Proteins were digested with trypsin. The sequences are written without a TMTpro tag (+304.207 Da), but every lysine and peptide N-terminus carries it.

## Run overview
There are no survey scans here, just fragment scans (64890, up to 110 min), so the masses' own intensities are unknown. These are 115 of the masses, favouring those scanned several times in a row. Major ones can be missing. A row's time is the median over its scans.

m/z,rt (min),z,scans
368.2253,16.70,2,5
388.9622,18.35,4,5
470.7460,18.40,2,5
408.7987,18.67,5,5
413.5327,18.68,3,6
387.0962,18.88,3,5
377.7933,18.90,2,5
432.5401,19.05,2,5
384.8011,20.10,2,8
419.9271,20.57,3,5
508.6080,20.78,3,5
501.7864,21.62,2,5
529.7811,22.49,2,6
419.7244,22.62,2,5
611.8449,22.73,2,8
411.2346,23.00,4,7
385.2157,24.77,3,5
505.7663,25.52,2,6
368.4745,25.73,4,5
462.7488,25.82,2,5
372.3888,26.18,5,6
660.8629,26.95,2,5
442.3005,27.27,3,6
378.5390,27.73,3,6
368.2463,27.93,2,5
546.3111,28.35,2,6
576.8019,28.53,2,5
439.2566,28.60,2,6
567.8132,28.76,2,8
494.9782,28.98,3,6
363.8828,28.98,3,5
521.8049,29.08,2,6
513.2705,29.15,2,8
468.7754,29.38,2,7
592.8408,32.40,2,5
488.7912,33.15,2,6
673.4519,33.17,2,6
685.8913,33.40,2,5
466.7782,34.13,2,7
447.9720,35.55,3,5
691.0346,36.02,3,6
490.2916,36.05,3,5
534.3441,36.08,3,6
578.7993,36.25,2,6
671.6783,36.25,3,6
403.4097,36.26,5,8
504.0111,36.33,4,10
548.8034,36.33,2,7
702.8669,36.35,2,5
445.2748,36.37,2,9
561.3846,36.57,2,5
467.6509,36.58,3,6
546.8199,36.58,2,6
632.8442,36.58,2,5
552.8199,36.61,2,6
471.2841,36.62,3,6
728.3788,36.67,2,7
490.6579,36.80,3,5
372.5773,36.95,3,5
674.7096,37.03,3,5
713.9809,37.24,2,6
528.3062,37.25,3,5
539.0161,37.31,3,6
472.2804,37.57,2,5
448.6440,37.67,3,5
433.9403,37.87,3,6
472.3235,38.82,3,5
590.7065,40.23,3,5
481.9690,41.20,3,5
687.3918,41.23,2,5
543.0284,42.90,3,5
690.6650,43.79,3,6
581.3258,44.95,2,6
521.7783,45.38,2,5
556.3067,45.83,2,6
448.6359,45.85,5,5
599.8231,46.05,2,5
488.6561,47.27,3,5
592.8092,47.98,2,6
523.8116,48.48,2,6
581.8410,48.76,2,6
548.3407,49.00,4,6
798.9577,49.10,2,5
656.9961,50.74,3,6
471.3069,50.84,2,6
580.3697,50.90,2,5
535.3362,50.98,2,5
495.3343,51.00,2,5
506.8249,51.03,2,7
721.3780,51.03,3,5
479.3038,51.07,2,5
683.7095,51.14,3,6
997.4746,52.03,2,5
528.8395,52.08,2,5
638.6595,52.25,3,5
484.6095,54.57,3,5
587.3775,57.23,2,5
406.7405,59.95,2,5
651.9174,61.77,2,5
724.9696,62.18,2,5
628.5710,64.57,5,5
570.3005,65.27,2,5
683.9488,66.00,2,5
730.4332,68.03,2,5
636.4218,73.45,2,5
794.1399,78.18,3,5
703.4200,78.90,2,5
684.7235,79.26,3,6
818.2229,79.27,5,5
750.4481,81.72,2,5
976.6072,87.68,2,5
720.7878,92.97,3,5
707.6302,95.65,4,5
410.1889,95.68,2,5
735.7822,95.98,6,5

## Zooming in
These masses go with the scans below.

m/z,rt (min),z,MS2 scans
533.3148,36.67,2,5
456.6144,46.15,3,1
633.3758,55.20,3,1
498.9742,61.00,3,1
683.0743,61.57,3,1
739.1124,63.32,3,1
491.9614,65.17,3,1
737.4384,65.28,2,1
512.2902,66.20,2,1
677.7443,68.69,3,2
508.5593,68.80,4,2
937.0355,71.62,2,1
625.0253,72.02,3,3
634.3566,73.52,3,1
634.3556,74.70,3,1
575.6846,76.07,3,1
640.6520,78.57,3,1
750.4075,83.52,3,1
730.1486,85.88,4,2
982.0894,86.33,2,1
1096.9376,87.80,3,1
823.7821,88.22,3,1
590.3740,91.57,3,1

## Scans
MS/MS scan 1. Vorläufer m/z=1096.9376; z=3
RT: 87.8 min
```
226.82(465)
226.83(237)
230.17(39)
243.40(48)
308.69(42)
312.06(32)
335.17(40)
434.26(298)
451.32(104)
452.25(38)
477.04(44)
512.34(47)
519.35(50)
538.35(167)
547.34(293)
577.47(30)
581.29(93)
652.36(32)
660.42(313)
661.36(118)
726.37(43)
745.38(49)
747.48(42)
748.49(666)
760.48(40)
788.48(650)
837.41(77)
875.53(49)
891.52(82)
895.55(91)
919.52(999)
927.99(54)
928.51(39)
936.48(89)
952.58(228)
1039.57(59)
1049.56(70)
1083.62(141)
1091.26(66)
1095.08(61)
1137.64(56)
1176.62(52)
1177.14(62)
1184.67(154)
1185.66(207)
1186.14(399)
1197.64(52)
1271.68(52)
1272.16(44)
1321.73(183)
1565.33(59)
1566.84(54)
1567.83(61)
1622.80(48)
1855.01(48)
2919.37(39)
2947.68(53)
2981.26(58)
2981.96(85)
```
Fragment assignments: b1 (434.26), y1 (451.32), PPGTV internal (452.25), a2 (519.35), y2 (538.35), b2 (547.34), PPGTVE internal (581.29), y9-18^2 (652.36), b3 (660.42), y9^2 (661.36), y4 (748.49), a4 (760.48), b4 (788.48), a5 (891.52), y5 (895.55), b5 (919.52), y6 (952.58), y7 (1083.62), precursor-17^3 (1091.26), b18-17^2 (1095.08), y20-18^2 (1176.62), y20-17^2 (1177.14), y8 (1184.67), y20^2 (1185.66), b20^2 (1197.64), y9 (1321.73), b15 (1855.01)
Possible sequences:
1) EIIQMPPGTVEAGQVIHTMGFPLSK (0.99)

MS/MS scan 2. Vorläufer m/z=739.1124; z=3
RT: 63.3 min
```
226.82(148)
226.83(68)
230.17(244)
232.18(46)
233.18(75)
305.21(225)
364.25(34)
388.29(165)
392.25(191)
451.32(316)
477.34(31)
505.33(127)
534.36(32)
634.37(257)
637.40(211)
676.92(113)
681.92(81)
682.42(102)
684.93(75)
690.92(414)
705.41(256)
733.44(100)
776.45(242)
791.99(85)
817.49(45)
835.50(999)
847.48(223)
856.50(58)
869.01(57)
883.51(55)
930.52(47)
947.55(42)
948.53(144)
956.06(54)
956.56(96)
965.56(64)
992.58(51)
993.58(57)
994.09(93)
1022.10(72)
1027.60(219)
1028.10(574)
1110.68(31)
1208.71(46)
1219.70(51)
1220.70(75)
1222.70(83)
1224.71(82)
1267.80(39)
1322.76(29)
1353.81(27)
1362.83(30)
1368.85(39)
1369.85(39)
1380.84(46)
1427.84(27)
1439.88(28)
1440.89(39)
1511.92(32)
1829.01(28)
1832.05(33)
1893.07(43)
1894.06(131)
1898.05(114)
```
Fragment assignments: intact tag (305.21), a1 (364.25), b1 (392.25), y1 (451.32), a2 (477.34), b2 (505.33), TK internal (534.36), b3 (634.37), y2 (637.40), b8-18^2 (681.92), b8-18^2+i (682.42), y6^2 (684.93), b8^2 (690.92), b4 (705.41), b5 (776.45), y4-18 (817.49), y4 (835.50), b6 (847.48), b7-18 (930.52), b7 (948.53), y5 (1267.80), b8-18 (1362.83), y6 (1368.85), y6+i (1369.85), b8 (1380.84), y7 (1439.88), y7+i (1440.89)
Possible sequences:
1) SLEAAATKPTWK (0.99)

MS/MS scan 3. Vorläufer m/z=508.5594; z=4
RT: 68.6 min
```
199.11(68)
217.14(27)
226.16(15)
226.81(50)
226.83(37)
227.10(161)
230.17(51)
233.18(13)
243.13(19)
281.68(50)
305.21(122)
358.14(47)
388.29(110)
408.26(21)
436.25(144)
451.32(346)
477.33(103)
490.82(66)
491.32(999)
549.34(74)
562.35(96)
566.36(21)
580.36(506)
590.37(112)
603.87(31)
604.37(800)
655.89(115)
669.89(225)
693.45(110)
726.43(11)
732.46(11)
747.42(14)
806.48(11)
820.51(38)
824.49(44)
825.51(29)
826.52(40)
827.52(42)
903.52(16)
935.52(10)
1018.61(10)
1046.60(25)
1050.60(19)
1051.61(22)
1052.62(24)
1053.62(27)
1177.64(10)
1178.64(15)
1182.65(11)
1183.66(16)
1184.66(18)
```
Fragment assignments: PE-28 internal (199.11), y1^2 (226.16), PE internal (227.10), IE internal (243.13), y2-18^2 (281.68), intact tag (305.21), PEM internal (358.14), a1 (408.26), b1 (436.25), y1 (451.32), b3^2 (491.32), b2 (549.34), y2-18 (562.35), y2 (580.36), b5^2 (604.37), b6^2 (669.89), y3 (693.45), b7^2 (726.43), y4-18 (806.48), y4 (824.49), y5-18 (935.52)
Possible sequences:
1) MLKPEMIEK (0.99)

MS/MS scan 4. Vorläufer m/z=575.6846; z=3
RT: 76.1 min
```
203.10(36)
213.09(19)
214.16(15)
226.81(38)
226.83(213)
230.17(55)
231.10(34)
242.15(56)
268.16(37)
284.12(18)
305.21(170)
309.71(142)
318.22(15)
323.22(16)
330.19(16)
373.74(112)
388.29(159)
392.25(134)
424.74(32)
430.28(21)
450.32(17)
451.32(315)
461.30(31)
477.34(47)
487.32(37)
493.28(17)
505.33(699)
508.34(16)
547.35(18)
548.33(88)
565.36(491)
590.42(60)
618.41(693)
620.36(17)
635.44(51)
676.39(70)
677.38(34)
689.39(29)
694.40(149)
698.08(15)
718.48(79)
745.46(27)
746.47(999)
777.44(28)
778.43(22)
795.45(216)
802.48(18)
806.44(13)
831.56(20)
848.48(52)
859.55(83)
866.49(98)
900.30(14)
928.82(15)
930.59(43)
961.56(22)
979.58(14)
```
Fragment assignments: TE-28 internal (203.10), TE-18 internal (213.09), LQ-28 internal (214.16), TE internal (231.10), LQ internal (242.15), intact tag (305.21), b1 (392.25), y5-18^2 (424.74), y1 (451.32), a2 (477.34), b2-18 (487.32), b2 (505.33), y2-18 (547.35), y2-17 (548.33), y2 (565.36), a3 (590.42), b3 (618.41), y3-18 (676.39), y3-17 (677.38), y3 (694.40), a4 (718.48), b4 (746.47), y4-18 (777.44), y4-17 (778.43), y4 (795.45), a5 (831.56), y5-18 (848.48), b5 (859.55), y5 (866.49), b6 (930.59), y6-18 (961.56), y6 (979.58)
Possible sequences:
1) SLLQIATENK (0.99)

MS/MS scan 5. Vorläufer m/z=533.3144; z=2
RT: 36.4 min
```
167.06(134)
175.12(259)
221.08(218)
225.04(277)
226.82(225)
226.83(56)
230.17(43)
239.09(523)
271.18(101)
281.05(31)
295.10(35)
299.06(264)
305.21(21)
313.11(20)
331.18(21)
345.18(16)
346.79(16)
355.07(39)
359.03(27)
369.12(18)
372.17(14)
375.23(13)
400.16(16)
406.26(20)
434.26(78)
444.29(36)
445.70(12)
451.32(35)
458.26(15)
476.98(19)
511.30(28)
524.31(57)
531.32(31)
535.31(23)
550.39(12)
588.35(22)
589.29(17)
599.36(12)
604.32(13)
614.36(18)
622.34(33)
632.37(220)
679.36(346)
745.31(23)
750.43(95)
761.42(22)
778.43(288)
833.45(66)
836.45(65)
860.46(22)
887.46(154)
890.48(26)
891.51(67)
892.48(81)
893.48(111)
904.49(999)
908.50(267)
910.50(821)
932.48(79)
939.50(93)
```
Fragment assignments: y1 (175.12), y2-17 (271.18), intact tag (305.21), TSGV internal (345.18), a1 (406.26), b1 (434.26), y4 (444.29), precursor-18^2 (524.31), y5 (531.32), b2 (535.31), b3-18 (604.32), y6-18 (614.36), b3 (622.34), y6 (632.37), b4 (679.36), a5 (750.43), b5 (778.43), b6 (891.51)
Possible sequences:
1) ETSGVIR (0.99)

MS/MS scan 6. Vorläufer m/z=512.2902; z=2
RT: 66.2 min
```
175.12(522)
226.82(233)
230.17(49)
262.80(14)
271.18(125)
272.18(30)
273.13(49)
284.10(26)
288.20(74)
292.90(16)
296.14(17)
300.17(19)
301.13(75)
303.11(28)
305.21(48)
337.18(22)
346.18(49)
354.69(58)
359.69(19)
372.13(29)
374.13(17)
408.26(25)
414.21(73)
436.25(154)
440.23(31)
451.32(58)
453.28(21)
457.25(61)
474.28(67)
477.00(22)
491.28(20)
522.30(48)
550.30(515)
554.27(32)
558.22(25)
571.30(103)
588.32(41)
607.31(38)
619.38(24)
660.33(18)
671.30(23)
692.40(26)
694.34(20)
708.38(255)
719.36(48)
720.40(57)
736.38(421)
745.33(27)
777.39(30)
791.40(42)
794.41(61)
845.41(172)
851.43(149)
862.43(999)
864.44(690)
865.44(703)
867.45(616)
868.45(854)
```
Fragment assignments: none
Possible sequences: not identified

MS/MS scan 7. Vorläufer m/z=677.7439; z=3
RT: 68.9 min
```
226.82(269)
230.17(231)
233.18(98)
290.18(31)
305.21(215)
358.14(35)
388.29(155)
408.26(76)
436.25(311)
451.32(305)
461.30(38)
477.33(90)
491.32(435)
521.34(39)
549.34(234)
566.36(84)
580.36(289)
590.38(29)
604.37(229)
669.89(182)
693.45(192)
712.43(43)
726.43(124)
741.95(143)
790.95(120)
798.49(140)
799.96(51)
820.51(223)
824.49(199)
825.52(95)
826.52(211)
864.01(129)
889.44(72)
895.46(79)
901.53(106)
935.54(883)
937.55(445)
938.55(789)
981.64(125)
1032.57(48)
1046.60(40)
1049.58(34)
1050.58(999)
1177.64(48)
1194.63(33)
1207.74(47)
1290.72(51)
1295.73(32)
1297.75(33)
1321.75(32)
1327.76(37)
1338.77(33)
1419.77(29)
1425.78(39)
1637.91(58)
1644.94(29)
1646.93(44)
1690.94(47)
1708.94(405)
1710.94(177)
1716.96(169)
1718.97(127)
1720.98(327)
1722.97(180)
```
Same neutral mass as scan 3, in a different charge state and at about the same time. Recurring here: that scan's b3^2, b5^2, b6^2, b7^2, y1, y2, y3 and y4.
Fragment assignments: intact tag (305.21), PEM internal (358.14), a1 (408.26), b1 (436.25), y1 (451.32), b3^2 (491.32), a2 (521.34), b2 (549.34), y2 (580.36), b5^2 (604.37), b6^2 (669.89), y3 (693.45), b7^2 (726.43), y7^2 (741.95), b8^2 (790.95), y8^2 (798.49), y4 (824.49), b3 (981.64), y6-18 (1032.57), y6 (1050.58), b5 (1207.74), b6-17 (1321.75), b6 (1338.77)
Possible sequences:
1) MLKPEMIEK (0.99)

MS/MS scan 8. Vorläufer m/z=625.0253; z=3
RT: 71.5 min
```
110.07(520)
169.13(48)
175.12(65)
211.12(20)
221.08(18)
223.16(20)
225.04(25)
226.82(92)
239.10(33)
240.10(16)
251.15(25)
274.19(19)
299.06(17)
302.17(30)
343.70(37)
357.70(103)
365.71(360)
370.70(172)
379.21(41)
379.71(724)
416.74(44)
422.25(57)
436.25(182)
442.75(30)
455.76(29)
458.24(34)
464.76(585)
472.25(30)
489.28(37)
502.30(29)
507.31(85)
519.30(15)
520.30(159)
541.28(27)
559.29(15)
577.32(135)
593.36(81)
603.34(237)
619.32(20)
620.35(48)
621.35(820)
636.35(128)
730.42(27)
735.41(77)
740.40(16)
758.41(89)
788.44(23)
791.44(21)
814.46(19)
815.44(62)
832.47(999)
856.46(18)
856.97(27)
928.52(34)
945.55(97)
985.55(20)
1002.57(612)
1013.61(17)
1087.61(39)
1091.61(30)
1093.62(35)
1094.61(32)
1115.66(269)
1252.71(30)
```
Fragment assignments: Imm-H (110.07), y1 (175.12), HL-28 internal (223.16), HL internal (251.15), y2 (274.19), b5-18^2 (370.70), b5^2 (379.71), y7^2 (416.74), b6^2 (436.25), b7-18^2 (455.76), PVFN internal (458.24), b7^2 (464.76), y4-17 (472.25), y4 (489.28), b3-18 (502.30), b3 (520.30), PVFNT internal (559.29), a4 (593.36), b4-18 (603.34), y5-17 (619.32), b4 (621.35), y5 (636.35), a5 (730.42), y6 (735.41), b5-18 (740.40), b5 (758.41), b13-18^2 (791.44), y7-18 (814.46), y7-17 (815.44), y7 (832.47), b7 (928.52), y8 (945.55), y9-17 (985.55), y9 (1002.57), y10 (1115.66), y11 (1252.71)
Possible sequences:
1) GGTTHLGLPVFNTVR (0.99)

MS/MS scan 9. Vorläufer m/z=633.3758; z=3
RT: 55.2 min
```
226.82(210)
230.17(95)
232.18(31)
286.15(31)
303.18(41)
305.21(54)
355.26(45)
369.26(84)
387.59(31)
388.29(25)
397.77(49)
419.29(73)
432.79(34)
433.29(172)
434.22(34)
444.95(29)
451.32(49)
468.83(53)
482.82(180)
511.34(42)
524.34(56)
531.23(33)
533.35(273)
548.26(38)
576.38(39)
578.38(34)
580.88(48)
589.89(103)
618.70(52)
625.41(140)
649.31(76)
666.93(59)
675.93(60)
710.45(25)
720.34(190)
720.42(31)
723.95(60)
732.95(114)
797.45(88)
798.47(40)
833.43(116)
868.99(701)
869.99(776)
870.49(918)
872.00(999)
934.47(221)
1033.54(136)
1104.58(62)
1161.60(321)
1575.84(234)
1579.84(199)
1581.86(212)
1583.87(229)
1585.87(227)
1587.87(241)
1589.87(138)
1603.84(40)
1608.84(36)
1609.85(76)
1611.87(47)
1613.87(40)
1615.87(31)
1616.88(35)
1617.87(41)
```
Fragment assignments: y3-17 (286.15), y3 (303.18), intact tag (305.21), b1^2 (369.26), b2^2 (397.77), b3^2 (433.29), y4 (434.22), b4^2 (482.82), b5-18^2 (524.34), y5-17 (531.23), b5^2 (533.35), y5 (548.26), b6-18^2 (580.88), b6^2 (589.89), b7^2 (625.41), y6 (649.31), b8-18^2 (666.93), b8^2 (675.93), y7 (720.34), b9-18^2 (723.95), b9^2 (732.95), b10^2 (798.47), y8 (833.43), y9 (934.47), y10 (1033.54), y11 (1104.58), y12 (1161.60)
Possible sequences:
1) KGAVTIATNMAGR (0.99)

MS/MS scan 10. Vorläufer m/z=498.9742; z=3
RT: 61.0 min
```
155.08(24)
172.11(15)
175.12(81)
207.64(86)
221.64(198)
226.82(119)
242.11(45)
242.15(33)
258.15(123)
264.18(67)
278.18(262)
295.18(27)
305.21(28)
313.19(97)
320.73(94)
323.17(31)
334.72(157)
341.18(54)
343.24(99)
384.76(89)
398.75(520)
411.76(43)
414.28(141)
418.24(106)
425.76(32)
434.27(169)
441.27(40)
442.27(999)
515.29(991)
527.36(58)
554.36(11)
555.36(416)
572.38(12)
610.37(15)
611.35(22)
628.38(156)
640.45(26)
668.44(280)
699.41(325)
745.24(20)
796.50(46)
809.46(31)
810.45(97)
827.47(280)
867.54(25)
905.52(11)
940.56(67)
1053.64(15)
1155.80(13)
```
Fragment assignments: PG internal (155.08), y3-18^2 (172.11), y1 (175.12), b1^2 (221.64), PGS internal (242.11), LQ internal (242.15), y5^2 (258.15), b2^2 (278.18), intact tag (305.21), LQA internal (313.19), b3^2 (334.72), PGSV internal (341.18), b4^2 (398.75), a1 (414.28), y4 (418.24), b5-17^2 (425.76), b5^2 (434.27), b1 (442.27), y5 (515.29), a2 (527.36), b2 (555.36), y6-18 (610.37), y6-17 (611.35), y6 (628.38), a3 (640.45), b3 (668.44), y7 (699.41), b4 (796.50), y8-18 (809.46), y8-17 (810.45), y8 (827.47), b5 (867.54), y9 (940.56), y10 (1053.64)
Possible sequences:
1) HLLQALPGSVR (0.99)

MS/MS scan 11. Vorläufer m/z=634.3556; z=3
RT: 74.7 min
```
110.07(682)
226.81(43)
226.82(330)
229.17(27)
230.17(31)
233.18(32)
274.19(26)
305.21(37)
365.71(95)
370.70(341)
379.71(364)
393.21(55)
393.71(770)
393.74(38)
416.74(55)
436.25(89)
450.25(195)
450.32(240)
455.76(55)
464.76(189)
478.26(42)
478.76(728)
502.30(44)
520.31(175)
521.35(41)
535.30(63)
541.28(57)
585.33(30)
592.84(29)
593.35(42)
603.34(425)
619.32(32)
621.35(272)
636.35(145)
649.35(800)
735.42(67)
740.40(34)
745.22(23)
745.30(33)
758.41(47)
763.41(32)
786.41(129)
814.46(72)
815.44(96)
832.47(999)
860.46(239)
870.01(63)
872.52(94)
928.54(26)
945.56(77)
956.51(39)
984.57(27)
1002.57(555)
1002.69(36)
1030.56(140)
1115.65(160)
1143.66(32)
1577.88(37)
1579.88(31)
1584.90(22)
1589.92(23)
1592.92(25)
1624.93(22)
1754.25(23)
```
Fragment assignments: none
Possible sequences: unknown

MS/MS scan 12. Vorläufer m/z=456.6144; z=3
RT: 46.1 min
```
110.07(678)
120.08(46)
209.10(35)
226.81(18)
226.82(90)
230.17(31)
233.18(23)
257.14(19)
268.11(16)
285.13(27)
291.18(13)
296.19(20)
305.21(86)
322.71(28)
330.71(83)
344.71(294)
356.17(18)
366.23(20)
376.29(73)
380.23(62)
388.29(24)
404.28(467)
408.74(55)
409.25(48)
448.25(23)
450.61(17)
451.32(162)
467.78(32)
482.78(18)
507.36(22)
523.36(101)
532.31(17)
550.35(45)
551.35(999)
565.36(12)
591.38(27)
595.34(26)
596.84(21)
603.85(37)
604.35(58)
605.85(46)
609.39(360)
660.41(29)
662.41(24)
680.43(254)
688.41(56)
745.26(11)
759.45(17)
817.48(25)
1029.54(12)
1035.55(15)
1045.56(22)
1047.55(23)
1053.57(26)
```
Fragment assignments: Imm-H (110.07), Imm-F (120.08), HA internal (209.10), FH-28 internal (257.14), FH internal (285.13), y3-18^2 (296.19), intact tag (305.21), b3^2 (344.71), FHA internal (356.17), a1 (376.29), b4^2 (380.23), b1 (404.28), b5^2 (408.74), y5^2 (409.25), precursor-18^3 (450.61), y1 (451.32), y6^2 (482.78), a2 (523.36), b2 (551.35), y3-18 (591.38), y3 (609.39), a3 (660.41), y4-18 (662.41), y4 (680.43), b3 (688.41), b4 (759.45), y5 (817.48)
Possible sequences:
1) VFHAGTK (0.99)

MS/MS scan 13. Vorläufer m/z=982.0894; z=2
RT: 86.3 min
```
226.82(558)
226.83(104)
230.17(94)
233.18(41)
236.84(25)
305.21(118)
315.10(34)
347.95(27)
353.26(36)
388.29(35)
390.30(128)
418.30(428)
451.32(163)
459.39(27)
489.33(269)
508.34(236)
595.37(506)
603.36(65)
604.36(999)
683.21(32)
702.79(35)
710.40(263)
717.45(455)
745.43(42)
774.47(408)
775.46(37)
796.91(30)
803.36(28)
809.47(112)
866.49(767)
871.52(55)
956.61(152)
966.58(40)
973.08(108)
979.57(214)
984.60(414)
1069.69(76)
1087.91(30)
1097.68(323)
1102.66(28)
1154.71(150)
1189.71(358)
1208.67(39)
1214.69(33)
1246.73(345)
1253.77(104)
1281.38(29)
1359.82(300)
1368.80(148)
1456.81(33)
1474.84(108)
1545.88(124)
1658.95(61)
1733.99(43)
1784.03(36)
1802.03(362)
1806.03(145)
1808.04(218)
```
Fragment assignments: intact tag (305.21), a1 (390.30), b1 (418.30), y1 (451.32), b2 (489.33), y2 (508.34), y3 (595.37), b3 (604.36), y4 (710.40), b4 (717.45), b5 (774.47), y5 (809.47), y6 (866.49), b6 (871.52), a7 (956.61), b7-18 (966.58), precursor-18^2 (973.08), y7 (979.57), b7 (984.60), a8 (1069.69), b8 (1097.68), b9 (1154.71), y9 (1189.71), y10 (1246.73), b10 (1253.77), y11 (1359.82), b11 (1368.80), y12 (1474.84), y13 (1545.88)
Possible sequences:
1) LADLGPLIGVDSGK (0.99)

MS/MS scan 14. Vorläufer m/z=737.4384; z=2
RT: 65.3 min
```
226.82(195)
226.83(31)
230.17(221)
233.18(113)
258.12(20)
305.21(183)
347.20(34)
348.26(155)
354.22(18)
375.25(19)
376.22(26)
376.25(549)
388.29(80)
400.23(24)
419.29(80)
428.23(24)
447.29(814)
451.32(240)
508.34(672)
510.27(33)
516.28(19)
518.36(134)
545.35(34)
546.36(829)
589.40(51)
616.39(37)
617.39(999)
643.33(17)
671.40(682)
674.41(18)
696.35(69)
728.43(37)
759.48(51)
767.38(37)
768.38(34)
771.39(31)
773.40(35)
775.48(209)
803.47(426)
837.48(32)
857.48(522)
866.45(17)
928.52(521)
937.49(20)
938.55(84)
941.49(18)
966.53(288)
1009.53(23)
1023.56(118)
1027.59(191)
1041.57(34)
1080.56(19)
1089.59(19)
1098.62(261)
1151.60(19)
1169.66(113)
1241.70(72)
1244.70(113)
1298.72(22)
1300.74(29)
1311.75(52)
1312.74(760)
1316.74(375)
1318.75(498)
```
Fragment assignments: AW internal (258.12), intact tag (305.21), a1 (348.26), b1 (376.25), a2 (419.29), AVAW internal (428.23), b2 (447.29), y1 (451.32), y2 (508.34), a3 (518.36), b3 (546.36), a4 (589.40), b4 (617.39), y3 (671.40), precursor-18^2 (728.43), a5 (775.48), b5 (803.47), y4 (857.48), y5 (928.52), a6 (938.55), b6 (966.53), b7 (1023.56), y6 (1027.59), y7 (1098.62)
Possible sequences:
1) AAVAWYGK (0.99)

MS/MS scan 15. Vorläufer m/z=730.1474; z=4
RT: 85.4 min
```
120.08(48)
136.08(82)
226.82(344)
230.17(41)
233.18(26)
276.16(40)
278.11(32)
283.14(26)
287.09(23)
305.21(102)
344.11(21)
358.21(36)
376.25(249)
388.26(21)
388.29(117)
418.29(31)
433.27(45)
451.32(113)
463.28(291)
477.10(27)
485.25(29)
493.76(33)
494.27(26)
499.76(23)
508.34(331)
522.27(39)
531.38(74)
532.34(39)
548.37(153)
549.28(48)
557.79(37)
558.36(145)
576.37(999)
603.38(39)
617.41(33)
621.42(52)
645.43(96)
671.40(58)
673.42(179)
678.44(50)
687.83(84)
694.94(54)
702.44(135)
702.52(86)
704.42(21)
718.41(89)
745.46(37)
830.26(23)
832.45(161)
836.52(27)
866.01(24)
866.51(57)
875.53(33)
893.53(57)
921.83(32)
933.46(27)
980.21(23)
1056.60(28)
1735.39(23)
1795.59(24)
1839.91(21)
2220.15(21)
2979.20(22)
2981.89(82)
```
Fragment assignments: Imm-F (120.08), Imm-Y (136.08), YGG internal (278.11), PGGA internal (283.14), intact tag (305.21), PLF internal (358.21), b1 (433.27), y1 (451.32), y2 (508.34), b2 (532.34), b3 (603.38), y3 (621.42), y4 (678.44), b4 (718.41), b5 (832.45), y6 (836.52), y7-18 (875.53), y7 (893.53), y8 (1056.60)
Possible sequences:
1) QVADNPGGAYNPLFLYGGTGLGK (0.99)

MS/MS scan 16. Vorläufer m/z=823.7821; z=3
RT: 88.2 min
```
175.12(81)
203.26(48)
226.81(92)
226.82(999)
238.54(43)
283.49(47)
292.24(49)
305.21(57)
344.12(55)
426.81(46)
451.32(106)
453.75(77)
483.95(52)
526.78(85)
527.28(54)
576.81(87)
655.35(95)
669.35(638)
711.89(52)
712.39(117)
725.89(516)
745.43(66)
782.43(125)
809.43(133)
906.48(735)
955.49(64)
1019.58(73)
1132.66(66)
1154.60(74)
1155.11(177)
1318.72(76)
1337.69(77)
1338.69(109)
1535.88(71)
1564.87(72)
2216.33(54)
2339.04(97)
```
Fragment assignments: y1 (175.12), intact tag (305.21), y8^2 (453.75), b6^2 (526.78), b9^2 (669.35), b10^2 (725.89), b11^2 (782.43), y7 (809.43), y8 (906.48), b5 (955.49), y9 (1019.58), y10 (1132.66), y12 (1318.72), b9 (1337.69), b9+i (1338.69)
Possible sequences:
1) MREYAPVGELIPGMAYLVR (0.90)

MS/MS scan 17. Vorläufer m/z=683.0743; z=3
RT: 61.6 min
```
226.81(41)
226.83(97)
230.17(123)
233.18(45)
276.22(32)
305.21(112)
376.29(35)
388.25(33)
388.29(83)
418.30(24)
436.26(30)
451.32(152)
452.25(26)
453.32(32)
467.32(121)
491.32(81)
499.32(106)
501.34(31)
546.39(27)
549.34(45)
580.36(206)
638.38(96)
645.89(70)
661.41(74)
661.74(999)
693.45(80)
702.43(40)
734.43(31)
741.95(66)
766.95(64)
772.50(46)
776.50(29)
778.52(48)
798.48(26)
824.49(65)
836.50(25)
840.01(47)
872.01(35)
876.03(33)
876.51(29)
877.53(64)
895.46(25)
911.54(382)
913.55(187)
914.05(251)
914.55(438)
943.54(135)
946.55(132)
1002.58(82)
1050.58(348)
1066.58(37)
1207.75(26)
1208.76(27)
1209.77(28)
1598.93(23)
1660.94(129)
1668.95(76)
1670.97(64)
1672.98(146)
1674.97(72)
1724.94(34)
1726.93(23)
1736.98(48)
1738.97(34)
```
Relative to scan 7, the neutral mass is about 15.99 Da heavier. Recurring here: that scan's y1, y2, y3, y4, y6, y7^2 and y8^2. Shifted by that mass, divided by the ion's charge: that scan's b1 to 452.25, b3^2 to 499.32, b7^2 to 734.43.
Fragment assignments: intact tag (305.21), y1 (451.32), b1 (452.25), b3^2 (499.32), b2-64 (501.34), y2 (580.36), precursor-64^3 (661.74), y3 (693.45), b7^2 (734.43), y7^2 (741.95), y8^2 (798.48), y4 (824.49), y6 (1050.58)
Possible sequences:
1) M[Oxidation]LKPEMIEK (0.98)

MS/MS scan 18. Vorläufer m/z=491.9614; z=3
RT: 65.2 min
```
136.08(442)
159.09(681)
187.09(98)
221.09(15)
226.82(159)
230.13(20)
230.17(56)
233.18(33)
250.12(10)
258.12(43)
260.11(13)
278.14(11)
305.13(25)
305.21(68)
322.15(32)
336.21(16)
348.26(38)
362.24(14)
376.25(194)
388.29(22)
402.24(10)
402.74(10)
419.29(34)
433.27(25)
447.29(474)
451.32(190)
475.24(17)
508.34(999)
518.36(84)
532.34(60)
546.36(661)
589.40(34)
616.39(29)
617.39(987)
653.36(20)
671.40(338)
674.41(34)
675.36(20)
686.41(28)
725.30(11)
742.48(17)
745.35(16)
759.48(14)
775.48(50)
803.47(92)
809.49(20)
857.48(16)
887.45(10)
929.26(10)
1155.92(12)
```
Same neutral mass as scan 14, at another charge and at about the same time. Shared peaks include scan 14's b2, b3, b4, b5, y1, y2, y3 and y4.
Fragment assignments: Imm-Y (136.08), Imm-W (159.09), YG internal (221.09), AW-28 internal (230.13), AW internal (258.12), intact tag (305.21), y3^2 (336.21), a1 (348.26), b1 (376.25), a2 (419.29), b2 (447.29), y1 (451.32), y2 (508.34), a3 (518.36), b3 (546.36), a4 (589.40), b4 (617.39), y3 (671.40), a5 (775.48), b5 (803.47), y4 (857.48)
Possible sequences:
1) AAVAWYGK (0.99)
Likely interfering peptide: GFGSFSLHYR (3+, m/z 492.26): y3 (475.24), b4 (653.36), y5 (675.36), b6 (887.45)

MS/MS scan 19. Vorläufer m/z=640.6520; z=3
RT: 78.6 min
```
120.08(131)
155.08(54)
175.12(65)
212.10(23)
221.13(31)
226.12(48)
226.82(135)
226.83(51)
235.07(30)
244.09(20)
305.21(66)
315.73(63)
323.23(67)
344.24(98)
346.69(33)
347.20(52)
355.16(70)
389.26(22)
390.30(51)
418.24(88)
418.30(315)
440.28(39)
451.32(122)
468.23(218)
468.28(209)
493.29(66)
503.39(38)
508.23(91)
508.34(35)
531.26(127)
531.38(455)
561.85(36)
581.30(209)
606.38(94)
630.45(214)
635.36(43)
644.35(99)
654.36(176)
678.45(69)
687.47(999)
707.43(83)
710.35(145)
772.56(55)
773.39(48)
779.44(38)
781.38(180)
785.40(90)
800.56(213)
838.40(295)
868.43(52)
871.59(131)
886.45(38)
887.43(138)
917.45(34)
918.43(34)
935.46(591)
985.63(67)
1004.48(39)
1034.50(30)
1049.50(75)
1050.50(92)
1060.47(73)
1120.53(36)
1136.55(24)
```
Fragment assignments: Imm-F (120.08), y1 (175.12), intact tag (305.21), a1 (440.28), b1 (468.28), y4 (531.26), y5 (644.35), b2 (654.36), y6 (773.39), b3 (785.40), b4-18 (868.43), b4 (886.45), y7 (887.43), y8 (1034.50)
Possible sequences:
1) YWMTFNEINNQR (0.99)
Likely interfering peptide: LIVGLANPGAEYAATR (3+, m/z 640.70): y3 (347.20), y4 (418.24), b2 (531.38), y5 (581.30), b3 (630.45), b4 (687.47), y6 (710.35), y7 (781.38), b5 (800.56), y8 (838.40), b6 (871.59), y9 (935.46), b7 (985.63), y10 (1049.50), y11 (1120.53)

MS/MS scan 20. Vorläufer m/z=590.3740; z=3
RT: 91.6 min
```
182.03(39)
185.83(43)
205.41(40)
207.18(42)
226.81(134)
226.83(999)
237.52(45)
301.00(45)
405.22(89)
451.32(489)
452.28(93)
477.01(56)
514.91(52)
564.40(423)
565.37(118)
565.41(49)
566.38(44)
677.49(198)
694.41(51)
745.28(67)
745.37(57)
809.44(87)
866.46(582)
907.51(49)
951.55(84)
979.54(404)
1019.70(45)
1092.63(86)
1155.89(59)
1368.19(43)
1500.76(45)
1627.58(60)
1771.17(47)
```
Fragment assignments: y1 (451.32), b1 (452.28), y2 (564.40), b2 (565.37), y3 (677.49), b3 (694.41), b4 (809.44), b5 (866.46), a6 (951.55), b6 (979.54), b7 (1092.63)
Possible sequences:
1) FIEDGLLLIK (0.99)

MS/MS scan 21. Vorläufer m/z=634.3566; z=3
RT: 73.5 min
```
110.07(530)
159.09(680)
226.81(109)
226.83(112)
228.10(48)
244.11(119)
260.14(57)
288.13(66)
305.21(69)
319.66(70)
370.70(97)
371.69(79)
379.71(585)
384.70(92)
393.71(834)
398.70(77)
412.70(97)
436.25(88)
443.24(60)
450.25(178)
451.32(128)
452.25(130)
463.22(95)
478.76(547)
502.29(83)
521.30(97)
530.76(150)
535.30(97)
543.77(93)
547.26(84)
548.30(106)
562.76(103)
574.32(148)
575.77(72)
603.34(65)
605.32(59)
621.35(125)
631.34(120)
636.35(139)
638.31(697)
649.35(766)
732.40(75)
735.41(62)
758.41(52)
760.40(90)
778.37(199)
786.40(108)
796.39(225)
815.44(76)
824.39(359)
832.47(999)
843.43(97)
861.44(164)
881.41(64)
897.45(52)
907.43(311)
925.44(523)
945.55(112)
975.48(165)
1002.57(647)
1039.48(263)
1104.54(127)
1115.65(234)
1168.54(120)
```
Compared with scan 8, the neutral mass is about 27.99 Da heavier. Recurring here: that scan's y5, y6, y7, y8, y9 and y10. Shifted by that mass, divided by the ion's charge: that scan's b3 to 548.30, b4 to 649.35, b5 to 786.40, b5^2 to 393.71, b6^2 to 450.25.
Fragment assignments: Imm-H (110.07), intact tag (305.21), b5-18^2 (384.70), b5^2 (393.71), b6^2 (450.25), b7^2 (478.76), b8^2 (535.30), b3 (548.30), a4 (621.35), b4-18 (631.34), y5 (636.35), b4 (649.35), y6 (735.41), a5 (758.41), b5 (786.40), y7-17 (815.44), y7 (832.47), y8 (945.55), y9 (1002.57), y10 (1115.65)
Possible sequences:
1) GGT[Formyl]THLGLPVFNTVR (0.60)
2) GGTT[Formyl]HLGLPVFNTVR (0.30)
3) something else (0.10)
The fragments leave the site open.

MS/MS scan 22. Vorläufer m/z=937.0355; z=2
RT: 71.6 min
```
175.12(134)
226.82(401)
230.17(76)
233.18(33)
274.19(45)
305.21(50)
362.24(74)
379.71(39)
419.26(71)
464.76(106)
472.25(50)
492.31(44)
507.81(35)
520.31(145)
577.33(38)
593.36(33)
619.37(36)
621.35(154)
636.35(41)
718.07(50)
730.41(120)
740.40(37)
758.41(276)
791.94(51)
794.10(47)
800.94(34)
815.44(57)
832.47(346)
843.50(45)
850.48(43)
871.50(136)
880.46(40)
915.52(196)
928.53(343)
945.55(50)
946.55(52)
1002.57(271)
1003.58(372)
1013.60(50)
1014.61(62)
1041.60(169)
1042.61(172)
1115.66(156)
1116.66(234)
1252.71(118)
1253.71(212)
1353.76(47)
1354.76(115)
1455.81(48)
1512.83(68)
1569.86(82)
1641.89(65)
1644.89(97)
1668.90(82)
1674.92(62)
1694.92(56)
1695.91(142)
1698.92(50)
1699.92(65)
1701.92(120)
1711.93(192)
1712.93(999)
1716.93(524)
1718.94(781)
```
The same neutral mass as scan 8, at another charge and at about the same time. Recurring here: scan 8's y1, y2, y5, y7, y8, y9, y10 and y11.
Fragment assignments: y1 (175.12), y2 (274.19), intact tag (305.21), b1 (362.24), b2 (419.26), b7^2 (464.76), y4-17 (472.25), a3 (492.31), b3 (520.31), a4 (593.36), b10^2 (619.37), b4 (621.35), y5 (636.35), a5 (730.41), b5-18 (740.40), b5 (758.41), y7-17 (815.44), y7 (832.47), a6 (843.50), b6 (871.50), y8 (945.55), y8+i (946.55), y9 (1002.57), a8 (1013.60), a8+i (1014.61), b8 (1041.60), b8+i (1042.61), y10 (1115.66), y11 (1252.71), y12 (1353.76)
Possible sequences:
1) GGTTHLGLPVFNTVR (0.99)

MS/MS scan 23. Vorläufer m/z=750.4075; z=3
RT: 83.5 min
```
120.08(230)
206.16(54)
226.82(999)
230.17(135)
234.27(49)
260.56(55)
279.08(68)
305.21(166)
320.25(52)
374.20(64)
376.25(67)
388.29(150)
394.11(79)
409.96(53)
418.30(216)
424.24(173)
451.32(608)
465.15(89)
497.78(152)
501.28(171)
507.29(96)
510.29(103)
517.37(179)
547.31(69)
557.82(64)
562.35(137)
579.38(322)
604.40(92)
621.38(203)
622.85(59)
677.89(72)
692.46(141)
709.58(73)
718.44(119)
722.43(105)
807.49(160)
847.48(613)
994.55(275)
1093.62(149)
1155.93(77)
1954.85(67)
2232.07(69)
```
Fragment assignments: Imm-F (120.08), M[Oxidation]M internal (279.08), intact tag (305.21), M[Oxidation]MD internal (394.11), b1 (418.30), y1 (451.32), AM[Oxidation]MD internal (465.15), b2 (517.37), y2-17 (562.35), y2 (579.38), b3 (604.40), y3 (692.46), b4 (718.44), y4 (807.49), b5 (847.48), b6 (994.55), b7 (1093.62)
Possible sequences:
1) LVSNEFVAM[Oxidation]MDLQK (0.50)
2) LVSNEFVAMM[Oxidation]DLQK (0.45)
The fragments leave the site open.

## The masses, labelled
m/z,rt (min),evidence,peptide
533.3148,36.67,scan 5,ETSGVIR
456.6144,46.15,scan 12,VFHAGTK
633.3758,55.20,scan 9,KGAVTIATNMAGR
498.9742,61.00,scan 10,HLLQALPGSVR
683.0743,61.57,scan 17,M[Oxidation]LKPEMIEK
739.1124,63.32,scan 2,SLEAAATKPTWK
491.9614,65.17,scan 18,AAVAWYGK
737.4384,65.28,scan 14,AAVAWYGK
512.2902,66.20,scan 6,no label
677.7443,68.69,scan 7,MLKPEMIEK
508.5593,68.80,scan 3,MLKPEMIEK
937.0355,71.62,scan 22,GGTTHLGLPVFNTVR
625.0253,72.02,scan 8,GGTTHLGLPVFNTVR
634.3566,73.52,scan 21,GGT[Formyl]THLGLPVFNTVR (site uncertain)
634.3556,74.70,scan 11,no label
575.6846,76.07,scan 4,SLLQIATENK
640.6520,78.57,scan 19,YWMTFNEINNQR
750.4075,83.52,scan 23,LVSNEFVAM[Oxidation]MDLQK (site uncertain)
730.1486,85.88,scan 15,QVADNPGGAYNPLFLYGGTGLGK
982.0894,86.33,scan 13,LADLGPLIGVDSGK
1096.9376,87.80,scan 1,EIIQMPPGTVEAGQVIHTMGFPLSK
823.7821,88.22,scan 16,MREYAPVGELIPGMAYLVR
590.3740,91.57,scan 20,FIEDGLLLIK